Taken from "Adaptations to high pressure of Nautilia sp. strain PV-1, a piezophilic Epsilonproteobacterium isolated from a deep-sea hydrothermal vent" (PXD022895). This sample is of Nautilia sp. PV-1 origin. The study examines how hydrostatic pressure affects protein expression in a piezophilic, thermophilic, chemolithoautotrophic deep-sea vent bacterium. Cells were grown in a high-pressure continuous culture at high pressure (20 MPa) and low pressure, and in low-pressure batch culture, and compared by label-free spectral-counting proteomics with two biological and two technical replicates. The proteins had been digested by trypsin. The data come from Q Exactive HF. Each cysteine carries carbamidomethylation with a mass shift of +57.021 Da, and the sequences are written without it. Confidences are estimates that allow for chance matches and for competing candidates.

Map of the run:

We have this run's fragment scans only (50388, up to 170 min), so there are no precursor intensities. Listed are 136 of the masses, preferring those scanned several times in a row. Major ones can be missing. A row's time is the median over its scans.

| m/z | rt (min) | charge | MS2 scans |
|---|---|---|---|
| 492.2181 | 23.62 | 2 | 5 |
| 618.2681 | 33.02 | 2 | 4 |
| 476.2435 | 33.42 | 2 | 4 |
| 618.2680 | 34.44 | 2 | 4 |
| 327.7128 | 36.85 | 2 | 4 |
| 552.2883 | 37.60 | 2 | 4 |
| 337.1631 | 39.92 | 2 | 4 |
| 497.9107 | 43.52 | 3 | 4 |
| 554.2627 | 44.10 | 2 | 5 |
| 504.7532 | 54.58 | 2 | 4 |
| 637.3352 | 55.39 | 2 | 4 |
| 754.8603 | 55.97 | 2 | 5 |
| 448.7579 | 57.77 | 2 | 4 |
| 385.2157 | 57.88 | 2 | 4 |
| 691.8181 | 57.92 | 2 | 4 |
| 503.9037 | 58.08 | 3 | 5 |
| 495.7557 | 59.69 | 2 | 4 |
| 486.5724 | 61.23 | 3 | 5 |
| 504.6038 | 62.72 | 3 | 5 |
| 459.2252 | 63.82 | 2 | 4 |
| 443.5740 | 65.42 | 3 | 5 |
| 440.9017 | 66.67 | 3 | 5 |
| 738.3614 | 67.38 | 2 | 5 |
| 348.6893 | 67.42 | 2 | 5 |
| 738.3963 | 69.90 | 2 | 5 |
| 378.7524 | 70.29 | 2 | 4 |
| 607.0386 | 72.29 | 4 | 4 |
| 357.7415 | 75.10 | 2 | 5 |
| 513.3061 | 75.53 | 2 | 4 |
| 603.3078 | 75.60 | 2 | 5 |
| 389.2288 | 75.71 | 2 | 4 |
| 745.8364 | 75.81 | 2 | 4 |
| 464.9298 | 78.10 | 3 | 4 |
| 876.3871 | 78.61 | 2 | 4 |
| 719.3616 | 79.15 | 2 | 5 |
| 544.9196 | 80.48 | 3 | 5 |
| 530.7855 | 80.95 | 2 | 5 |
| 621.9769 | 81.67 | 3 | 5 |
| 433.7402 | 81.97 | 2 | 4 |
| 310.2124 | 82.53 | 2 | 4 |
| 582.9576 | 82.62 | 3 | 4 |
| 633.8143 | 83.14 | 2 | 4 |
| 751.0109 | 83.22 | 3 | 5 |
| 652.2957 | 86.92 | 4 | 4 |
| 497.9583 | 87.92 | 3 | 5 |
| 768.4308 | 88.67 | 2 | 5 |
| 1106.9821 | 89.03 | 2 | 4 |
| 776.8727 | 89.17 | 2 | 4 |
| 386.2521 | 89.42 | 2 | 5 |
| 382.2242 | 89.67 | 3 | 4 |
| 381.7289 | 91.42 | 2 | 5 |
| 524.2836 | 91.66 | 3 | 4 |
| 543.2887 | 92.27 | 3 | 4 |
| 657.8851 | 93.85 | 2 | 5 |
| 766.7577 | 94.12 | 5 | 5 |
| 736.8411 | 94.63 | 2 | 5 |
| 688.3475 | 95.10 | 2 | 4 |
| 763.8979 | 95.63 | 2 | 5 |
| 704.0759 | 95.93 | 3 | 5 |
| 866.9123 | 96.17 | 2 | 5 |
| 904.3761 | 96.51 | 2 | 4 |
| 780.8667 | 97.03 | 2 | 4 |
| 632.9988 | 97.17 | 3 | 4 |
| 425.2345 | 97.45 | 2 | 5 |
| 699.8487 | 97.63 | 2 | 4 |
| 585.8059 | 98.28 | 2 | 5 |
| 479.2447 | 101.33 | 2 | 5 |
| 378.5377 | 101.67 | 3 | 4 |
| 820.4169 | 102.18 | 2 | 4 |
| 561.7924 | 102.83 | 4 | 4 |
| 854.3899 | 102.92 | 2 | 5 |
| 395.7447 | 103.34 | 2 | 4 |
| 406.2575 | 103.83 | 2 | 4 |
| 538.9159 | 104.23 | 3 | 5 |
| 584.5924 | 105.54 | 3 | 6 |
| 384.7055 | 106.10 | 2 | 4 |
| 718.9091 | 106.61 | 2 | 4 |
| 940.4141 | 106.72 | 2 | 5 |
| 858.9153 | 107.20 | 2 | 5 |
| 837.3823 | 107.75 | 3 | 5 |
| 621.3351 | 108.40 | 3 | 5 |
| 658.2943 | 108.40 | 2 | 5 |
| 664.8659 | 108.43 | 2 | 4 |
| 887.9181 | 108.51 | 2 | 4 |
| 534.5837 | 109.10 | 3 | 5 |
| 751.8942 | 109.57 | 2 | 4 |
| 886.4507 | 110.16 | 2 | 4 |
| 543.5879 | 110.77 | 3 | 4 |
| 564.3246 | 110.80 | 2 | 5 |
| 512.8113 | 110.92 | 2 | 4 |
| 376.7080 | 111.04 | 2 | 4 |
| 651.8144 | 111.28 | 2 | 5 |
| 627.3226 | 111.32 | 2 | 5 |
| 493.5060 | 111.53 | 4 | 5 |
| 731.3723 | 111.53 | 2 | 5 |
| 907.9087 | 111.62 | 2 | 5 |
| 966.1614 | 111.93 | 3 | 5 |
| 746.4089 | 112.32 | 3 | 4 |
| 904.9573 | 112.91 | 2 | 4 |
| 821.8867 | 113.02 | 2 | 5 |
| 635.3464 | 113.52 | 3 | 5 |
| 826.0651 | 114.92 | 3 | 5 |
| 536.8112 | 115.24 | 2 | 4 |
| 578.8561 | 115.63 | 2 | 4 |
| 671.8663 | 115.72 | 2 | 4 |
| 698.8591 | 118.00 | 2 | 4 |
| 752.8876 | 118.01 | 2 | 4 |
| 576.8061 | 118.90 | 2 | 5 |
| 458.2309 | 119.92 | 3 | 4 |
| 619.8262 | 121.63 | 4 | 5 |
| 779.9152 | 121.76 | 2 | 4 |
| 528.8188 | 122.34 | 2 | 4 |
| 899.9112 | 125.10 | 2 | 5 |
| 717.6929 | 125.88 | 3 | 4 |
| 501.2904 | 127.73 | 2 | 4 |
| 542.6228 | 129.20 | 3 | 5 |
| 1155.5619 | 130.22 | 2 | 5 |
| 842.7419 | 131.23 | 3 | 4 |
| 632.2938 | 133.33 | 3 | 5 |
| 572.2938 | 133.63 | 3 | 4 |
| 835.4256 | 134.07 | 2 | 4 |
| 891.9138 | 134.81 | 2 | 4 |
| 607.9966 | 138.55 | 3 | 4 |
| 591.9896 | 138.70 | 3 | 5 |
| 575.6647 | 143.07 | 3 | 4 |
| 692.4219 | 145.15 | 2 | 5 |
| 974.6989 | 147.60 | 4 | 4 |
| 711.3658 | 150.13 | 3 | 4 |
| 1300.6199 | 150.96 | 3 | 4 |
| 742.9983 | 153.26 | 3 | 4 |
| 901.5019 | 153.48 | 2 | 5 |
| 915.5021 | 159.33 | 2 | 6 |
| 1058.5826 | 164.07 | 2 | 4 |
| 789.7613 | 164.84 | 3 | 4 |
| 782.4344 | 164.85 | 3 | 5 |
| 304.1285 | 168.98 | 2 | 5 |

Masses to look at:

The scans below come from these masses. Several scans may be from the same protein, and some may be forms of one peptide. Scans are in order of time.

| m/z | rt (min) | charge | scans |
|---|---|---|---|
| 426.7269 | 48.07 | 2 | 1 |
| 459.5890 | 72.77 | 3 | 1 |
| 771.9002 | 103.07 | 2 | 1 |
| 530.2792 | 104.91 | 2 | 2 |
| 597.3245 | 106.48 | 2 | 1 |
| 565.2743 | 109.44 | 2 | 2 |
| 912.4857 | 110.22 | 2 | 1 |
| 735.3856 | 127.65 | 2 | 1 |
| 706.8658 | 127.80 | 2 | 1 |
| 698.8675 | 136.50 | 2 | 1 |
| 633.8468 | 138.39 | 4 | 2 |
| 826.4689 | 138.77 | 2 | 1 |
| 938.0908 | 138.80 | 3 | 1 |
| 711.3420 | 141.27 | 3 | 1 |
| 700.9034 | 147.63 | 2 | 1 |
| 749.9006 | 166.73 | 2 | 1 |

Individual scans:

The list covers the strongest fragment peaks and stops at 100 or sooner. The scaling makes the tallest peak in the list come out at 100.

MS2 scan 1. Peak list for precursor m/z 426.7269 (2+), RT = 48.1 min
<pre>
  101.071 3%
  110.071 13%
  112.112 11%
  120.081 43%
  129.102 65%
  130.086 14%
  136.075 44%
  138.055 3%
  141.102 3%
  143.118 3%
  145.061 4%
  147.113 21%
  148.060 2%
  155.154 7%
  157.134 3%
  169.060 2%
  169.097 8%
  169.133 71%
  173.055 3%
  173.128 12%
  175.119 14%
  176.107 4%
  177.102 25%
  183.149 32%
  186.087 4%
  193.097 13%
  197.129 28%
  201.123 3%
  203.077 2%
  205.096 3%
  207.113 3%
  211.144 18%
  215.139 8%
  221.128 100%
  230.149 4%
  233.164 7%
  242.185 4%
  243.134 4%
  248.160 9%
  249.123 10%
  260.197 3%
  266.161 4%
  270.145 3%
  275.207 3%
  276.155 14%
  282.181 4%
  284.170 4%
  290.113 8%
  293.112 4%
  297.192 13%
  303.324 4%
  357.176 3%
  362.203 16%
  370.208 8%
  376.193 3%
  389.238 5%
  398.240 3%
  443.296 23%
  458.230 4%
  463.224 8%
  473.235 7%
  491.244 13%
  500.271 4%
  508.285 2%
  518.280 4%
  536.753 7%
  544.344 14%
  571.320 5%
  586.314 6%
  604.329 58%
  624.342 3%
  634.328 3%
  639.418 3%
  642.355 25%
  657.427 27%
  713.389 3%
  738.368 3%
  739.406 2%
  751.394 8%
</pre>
Peak annotations: 147.11: y1, 248.16: y2, 604.33: y5, 751.39: y6, 249.12: b2, 362.20: b3, 491.24: b4, 129.10: y1-H2O, 130.09: y1-NH3, 230.15: y2-H2O, 586.31: y5-H2O, 473.24: b4-H2O, 221.13: a2, 357.18: internal LEN, 120.08: imm(F)
Assignment: TFLENTK
How sure: firm, 99%
Protein: DNA polymerase I (polA, B9L837, Nautilia profundicola)

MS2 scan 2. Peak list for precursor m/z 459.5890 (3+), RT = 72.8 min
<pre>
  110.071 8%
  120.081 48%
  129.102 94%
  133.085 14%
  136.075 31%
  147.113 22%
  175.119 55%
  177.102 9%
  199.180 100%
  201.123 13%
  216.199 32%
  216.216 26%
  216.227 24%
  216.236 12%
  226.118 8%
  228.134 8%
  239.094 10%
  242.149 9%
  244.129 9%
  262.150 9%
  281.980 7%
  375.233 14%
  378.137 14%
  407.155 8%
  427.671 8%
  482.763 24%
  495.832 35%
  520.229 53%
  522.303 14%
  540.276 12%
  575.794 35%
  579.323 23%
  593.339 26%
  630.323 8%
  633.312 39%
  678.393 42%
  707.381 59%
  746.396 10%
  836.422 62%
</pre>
Peak annotations: 175.12: y1, 262.15: y2, 375.23: y3, 522.30: y4, 593.34: y5, 707.38: y6, 836.42: y7, 482.76: y8^2, 540.28: y9^2, 575.79: y10^2, 199.18: a2, 201.12: internal LS, 244.13: internal DK, 120.08: imm(F)
Assignment: LLADKENAFLSR
How sure: firm, 99%
Protein: DNA polymerase I (polA, B9L837, Nautilia profundicola)

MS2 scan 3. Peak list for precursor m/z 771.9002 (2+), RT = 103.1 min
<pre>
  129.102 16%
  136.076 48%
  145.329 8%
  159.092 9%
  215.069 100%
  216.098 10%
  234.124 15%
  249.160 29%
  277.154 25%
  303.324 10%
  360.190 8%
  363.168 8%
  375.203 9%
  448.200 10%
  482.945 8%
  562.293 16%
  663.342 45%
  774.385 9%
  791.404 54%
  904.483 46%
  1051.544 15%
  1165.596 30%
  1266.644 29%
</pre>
Peak annotations: 562.29: y6, 663.34: y7, 791.40: y8, 904.48: y9, 1051.54: y10, 1165.60: y11, 1266.64: y12, 277.15: b2, 360.19: b3-H2O, 249.16: a2, 216.10: internal TN, 363.17: internal TNF, 375.20: internal NFL, 136.08: imm(Y)
Assignment: IYTNFLQTGTATGR
How sure: firm, 99%
Protein: DNA polymerase I (polA, B9L837, Nautilia profundicola)

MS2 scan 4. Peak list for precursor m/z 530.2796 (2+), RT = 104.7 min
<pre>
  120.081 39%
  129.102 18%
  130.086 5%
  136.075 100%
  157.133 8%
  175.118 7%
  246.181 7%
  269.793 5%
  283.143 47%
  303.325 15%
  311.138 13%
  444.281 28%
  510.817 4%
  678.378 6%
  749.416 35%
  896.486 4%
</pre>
Peak annotations: 246.18: y2, 444.28: y4, 678.38: y6, 749.42: y7, 896.49: y8, 311.14: b2, 129.10: y1-H2O, 130.09: y1-NH3, 283.14: a2, 120.08: imm(F), 136.08: imm(Y)
Assignment: YFASFPTVK
How sure: firm, 99%
Protein: DNA polymerase I (polA, B9L837, Nautilia profundicola)

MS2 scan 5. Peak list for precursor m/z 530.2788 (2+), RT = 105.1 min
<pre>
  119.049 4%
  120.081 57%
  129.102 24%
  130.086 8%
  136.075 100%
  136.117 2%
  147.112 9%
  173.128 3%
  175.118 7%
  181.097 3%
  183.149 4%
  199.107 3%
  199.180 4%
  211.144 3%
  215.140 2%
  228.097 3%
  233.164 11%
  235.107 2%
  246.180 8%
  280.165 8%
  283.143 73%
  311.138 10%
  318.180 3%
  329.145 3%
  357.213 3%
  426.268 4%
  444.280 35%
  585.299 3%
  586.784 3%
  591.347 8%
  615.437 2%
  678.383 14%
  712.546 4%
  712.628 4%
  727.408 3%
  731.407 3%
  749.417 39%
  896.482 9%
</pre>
Same precursor as scan 4 and at about the same time. Shared peaks include that scan's b2, y2, y4, y6, y7 and y8.
Peak annotations: 147.11: y1, 246.18: y2, 444.28: y4, 591.35: y5, 678.38: y6, 749.42: y7, 896.48: y8, 311.14: b2, 129.10: y1-H2O, 130.09: y1-NH3, 426.27: y4-H2O, 731.41: y7-H2O, 283.14: a2, 181.10: internal PT-H2O, 199.11: internal PT, 235.11: internal SF, 120.08: imm(F), 136.08: imm(Y)
Assignment: YFASFPTVK
How sure: firm, 99%
Protein: DNA polymerase I (polA, B9L837, Nautilia profundicola)

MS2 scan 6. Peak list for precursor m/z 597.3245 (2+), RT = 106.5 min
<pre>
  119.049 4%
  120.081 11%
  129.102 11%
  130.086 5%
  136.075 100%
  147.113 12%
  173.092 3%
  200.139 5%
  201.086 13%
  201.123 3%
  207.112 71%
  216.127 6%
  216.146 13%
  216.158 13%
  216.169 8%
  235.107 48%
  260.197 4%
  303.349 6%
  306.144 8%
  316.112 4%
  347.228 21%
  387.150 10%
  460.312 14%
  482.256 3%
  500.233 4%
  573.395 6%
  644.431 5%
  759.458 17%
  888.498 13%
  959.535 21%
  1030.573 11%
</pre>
Peak annotations: 147.11: y1, 260.20: y2, 347.23: y3, 460.31: y4, 573.40: y5, 644.43: y6, 759.46: y7, 888.50: y8, 959.54: y9, 1030.57: y10, 235.11: b2, 306.14: b3, 129.10: y1-H2O, 130.09: y1-NH3, 207.11: a2, 173.09: internal AE-CO, 201.09: internal AE, 201.12: internal IS, 316.11: internal AED, 387.15: internal AAED, 136.08: imm(Y)
Assignment: YAAEDALISLK
How sure: firm, 99%
Protein: DNA polymerase I (polA, B9L837, Nautilia profundicola)

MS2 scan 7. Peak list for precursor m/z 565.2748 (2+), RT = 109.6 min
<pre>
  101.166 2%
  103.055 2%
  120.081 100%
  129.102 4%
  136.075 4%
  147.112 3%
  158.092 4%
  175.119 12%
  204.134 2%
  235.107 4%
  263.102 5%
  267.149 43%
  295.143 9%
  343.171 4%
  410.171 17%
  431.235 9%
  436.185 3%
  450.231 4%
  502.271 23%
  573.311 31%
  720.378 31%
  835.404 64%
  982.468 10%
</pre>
Peak annotations: 175.12: y1, 431.24: y4, 502.27: y5, 573.31: y6, 720.38: y7, 835.40: y8, 982.47: y9, 295.14: b2, 410.17: b3, 158.09: y1-NH3, 343.17: y3-NH3, 267.15: a2, 235.11: internal FD-CO, 263.10: internal FD, 120.08: imm(F)
Assignment: FFDFAAANAR
How sure: firm, 99%
Protein: DNA polymerase I (polA, B9L837, Nautilia profundicola)

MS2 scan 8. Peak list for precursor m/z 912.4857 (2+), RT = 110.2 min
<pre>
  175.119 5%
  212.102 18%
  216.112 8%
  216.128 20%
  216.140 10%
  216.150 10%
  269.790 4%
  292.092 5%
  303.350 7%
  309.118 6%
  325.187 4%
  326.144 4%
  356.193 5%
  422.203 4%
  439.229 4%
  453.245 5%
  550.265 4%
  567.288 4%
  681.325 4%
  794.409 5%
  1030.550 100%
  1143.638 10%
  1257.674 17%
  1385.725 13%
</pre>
Peak annotations: nothing assigned
Assignment: no peptide assigned

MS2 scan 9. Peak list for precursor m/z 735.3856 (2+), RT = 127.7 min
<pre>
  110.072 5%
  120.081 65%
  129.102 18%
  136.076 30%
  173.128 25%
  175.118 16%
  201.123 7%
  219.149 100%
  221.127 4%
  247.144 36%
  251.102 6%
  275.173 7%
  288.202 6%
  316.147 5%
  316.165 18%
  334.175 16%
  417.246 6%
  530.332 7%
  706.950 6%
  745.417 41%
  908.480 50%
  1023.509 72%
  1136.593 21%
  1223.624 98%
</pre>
Peak annotations: 175.12: y1, 288.20: y2, 417.25: y3, 530.33: y4, 745.42: y6, 908.48: y7, 1023.51: y8, 1136.59: y9, 1223.62: y10, 247.14: b2, 334.18: b3, 316.17: b3-H2O, 219.15: a2, 173.13: internal SL-CO, 201.12: internal SL, 251.10: internal YS, 316.15: internal SLD, 120.08: imm(F), 136.08: imm(Y)
Assignment: FVSLDYSQIELR
How sure: firm, 99%
Protein: DNA polymerase I (polA, B9L837, Nautilia profundicola)

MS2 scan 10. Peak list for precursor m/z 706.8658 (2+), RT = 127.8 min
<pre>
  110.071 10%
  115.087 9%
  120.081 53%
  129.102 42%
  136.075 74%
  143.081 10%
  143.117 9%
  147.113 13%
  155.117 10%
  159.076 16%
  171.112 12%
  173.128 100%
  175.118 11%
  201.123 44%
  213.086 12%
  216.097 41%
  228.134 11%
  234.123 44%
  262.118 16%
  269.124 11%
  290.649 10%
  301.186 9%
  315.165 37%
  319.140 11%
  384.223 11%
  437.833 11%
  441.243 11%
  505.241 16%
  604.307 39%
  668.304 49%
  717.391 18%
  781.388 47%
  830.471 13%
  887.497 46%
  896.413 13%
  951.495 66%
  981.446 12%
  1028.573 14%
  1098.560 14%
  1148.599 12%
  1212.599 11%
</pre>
Peak annotations: 147.11: y1, 301.19: y3, 505.24: y5, 668.30: y6, 781.39: y7, 951.50: y9, 1098.56: y10, 1212.60: y11, 201.12: b2, 315.17: b3, 129.10: y1-H2O, 384.22: y4-CH4SO, 441.24: y5-CH4SO, 604.31: y6-CH4SO, 717.39: y7-CH4SO, 830.47: y8-CH4SO, 887.50: y9-CH4SO, 1148.60: y11-CH4SO, 173.13: a2, 143.12: internal GL-CO, 171.11: internal GL, 228.13: internal IN, 234.12: internal NF-CO, 262.12: internal NF, 319.14: internal NFG, 120.08: imm(F), 136.08: imm(Y)
Assignment: SINFGLIYGM(+15.99)GPK
How sure: firm, 99%
Protein: DNA polymerase I (polA, B9L837, Nautilia profundicola)

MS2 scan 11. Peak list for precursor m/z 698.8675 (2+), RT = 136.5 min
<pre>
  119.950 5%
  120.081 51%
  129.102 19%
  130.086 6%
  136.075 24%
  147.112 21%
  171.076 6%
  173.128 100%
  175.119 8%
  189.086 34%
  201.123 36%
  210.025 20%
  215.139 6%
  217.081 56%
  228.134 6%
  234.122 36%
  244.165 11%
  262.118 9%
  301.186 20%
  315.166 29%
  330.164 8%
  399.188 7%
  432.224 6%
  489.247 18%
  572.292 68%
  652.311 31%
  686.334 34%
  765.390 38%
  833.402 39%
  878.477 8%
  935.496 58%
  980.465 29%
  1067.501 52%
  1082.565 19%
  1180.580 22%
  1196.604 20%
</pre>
Compared with scan 10, the neutral mass is about 16.00 Da lighter. The peaks in common include scan 10's b2, b3, y1 and y3. Shifted by that mass: that scan's y5 to 489.25, y6 to 652.31, y7 to 765.39, y9 to 935.50, y10 to 1082.57.
Peak annotations: 147.11: y1, 244.17: y2, 301.19: y3, 432.22: y4, 489.25: y5, 652.31: y6, 765.39: y7, 878.48: y8, 935.50: y9, 1082.57: y10, 1196.60: y11, 201.12: b2, 315.17: b3, 129.10: y1-H2O, 130.09: y1-NH3, 173.13: a2, 228.13: internal IN, 234.12: internal NF-CO, 262.12: internal NF, 120.08: imm(F), 136.08: imm(Y)
Assignment: SINFGLIYGMGPK
How sure: firm, 99%
Protein: DNA polymerase I (polA, B9L837, Nautilia profundicola)

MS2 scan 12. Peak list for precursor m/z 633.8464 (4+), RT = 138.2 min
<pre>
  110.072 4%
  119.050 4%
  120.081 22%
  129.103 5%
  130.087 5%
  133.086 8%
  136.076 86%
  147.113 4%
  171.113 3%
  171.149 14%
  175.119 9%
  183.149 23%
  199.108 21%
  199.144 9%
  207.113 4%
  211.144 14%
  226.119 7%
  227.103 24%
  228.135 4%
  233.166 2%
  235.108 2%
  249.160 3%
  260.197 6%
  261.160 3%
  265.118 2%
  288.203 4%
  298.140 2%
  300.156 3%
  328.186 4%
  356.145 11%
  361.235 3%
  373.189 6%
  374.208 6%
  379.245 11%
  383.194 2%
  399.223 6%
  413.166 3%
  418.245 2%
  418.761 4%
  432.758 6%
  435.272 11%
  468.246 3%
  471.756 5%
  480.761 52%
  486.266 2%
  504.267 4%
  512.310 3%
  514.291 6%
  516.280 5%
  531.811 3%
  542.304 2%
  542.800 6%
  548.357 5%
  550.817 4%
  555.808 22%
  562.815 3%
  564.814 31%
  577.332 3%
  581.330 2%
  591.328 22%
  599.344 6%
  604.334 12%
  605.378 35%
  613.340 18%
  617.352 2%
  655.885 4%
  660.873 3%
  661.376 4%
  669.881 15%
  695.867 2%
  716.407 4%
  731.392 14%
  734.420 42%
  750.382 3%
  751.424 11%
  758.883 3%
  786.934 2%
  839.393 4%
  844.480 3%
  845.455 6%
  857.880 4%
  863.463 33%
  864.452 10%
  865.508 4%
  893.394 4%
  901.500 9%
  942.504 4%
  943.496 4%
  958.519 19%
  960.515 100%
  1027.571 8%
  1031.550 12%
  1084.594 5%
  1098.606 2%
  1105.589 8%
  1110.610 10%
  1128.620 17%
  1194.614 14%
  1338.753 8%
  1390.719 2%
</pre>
Peak annotations: nothing assigned
Assignment: unassigned

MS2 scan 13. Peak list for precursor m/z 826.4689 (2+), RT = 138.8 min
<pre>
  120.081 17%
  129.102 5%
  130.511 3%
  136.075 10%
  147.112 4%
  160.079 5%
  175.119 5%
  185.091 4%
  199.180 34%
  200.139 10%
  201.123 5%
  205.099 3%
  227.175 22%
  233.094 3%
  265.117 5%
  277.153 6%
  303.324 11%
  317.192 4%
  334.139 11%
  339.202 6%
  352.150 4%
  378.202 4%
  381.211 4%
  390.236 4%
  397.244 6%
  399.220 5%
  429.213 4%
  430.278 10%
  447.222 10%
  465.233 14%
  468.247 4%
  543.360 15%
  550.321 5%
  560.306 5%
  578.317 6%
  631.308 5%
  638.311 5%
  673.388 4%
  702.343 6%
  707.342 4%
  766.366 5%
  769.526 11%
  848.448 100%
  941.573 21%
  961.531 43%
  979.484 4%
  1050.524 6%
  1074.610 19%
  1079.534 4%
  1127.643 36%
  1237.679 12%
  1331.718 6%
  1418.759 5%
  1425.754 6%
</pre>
Peak annotations: 147.11: y1, 381.21: y3, 638.31: y5, 848.45: y7, 961.53: y8, 1074.61: y9, 1237.68: y10, 1425.75: y12, 227.18: b2, 578.32: b5, 129.10: y1-H2O, 200.14: y2-H2O, 201.12: y2-NH3, 397.24: b4-H2O, 560.31: b5-H2O, 673.39: b6-H2O, 199.18: a2, 550.32: a5, 265.12: internal TY, 277.15: internal YI, 334.14: internal STY-H2O, 339.20: internal PLQ, 352.15: internal STY, 378.20: internal TYI, 390.24: internal YII, 465.23: internal LSTY, 468.25: internal PLQE, 631.31: internal PLQEY, 702.34: internal PLQEYA, 136.08: imm(Y)
Assignment: LLSTYIIPLQEYAK
How sure: firm, 99%
Protein: DNA polymerase I (polA, B9L837, Nautilia profundicola)

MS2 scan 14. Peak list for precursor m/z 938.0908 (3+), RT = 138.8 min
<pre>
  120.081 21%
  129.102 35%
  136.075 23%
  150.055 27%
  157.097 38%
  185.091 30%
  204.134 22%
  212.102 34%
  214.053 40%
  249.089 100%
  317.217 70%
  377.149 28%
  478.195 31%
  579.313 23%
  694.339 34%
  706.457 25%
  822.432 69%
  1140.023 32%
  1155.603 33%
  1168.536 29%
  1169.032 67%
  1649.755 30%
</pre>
Peak annotations: nothing assigned
Assignment: not identified

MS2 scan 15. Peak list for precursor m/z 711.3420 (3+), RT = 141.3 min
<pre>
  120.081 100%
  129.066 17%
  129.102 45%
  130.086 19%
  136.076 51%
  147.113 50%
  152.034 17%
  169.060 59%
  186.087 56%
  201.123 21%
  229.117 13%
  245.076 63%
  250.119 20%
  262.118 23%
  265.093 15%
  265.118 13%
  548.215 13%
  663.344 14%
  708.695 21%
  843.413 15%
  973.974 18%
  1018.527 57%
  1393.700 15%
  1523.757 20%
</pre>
Peak annotations: nothing assigned
Assignment: unassigned

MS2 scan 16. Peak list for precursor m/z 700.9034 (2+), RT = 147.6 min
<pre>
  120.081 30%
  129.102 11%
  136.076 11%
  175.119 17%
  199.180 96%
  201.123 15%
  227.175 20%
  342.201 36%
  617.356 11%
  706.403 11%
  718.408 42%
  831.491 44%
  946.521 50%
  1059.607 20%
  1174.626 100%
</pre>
Peak annotations: 175.12: y1, 617.36: y5, 718.41: y6, 831.49: y7, 946.52: y8, 1059.61: y9, 1174.63: y10, 227.18: b2, 342.20: b3, 199.18: a2, 201.12: internal SI
Assignment: LIDLDITSILER
How sure: firm, 99%
Protein: DNA polymerase I (polA, B9L837, Nautilia profundicola)

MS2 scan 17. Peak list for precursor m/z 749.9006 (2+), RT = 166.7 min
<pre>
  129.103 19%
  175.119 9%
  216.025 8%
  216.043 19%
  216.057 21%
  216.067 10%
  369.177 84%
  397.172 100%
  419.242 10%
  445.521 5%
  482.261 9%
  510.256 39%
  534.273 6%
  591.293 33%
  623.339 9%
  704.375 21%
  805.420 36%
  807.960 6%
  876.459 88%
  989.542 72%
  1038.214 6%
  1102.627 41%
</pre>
Peak annotations: nothing assigned
Assignment: none found

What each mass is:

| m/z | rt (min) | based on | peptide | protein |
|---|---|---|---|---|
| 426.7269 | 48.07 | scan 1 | TFLENTK | polA |
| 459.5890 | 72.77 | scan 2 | LLADKENAFLSR | polA |
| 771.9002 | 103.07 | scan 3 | IYTNFLQTGTATGR | polA |
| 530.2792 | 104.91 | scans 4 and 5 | YFASFPTVK | polA |
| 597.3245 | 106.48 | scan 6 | YAAEDALISLK | polA |
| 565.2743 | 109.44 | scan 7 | FFDFAAANAR | polA |
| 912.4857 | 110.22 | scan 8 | unknown | - |
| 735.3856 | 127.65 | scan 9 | FVSLDYSQIELR | polA |
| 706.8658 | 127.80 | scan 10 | SINFGLIYGM(+15.99)GPK | polA |
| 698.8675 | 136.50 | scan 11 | SINFGLIYGMGPK | polA |
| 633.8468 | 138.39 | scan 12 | unknown | - |
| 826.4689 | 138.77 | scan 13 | LLSTYIIPLQEYAK | polA |
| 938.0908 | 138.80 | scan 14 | unknown | - |
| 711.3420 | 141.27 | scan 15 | unknown | - |
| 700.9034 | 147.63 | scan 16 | LIDLDITSILER | polA |
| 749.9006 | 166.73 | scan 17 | unknown | - |

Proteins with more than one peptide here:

- Scans 1, 2, 3, 4, 5, 6, 7, 9, 10, 11, 13 and 16: 10 peptides of DNA polymerase I (polA, B9L837, Nautilia profundicola). These scans cover residues 225-236, 269-280, 458-468, 594-607, 614-627, 656-667, 711-723, 743-758 and 776-785 of its 872 residues.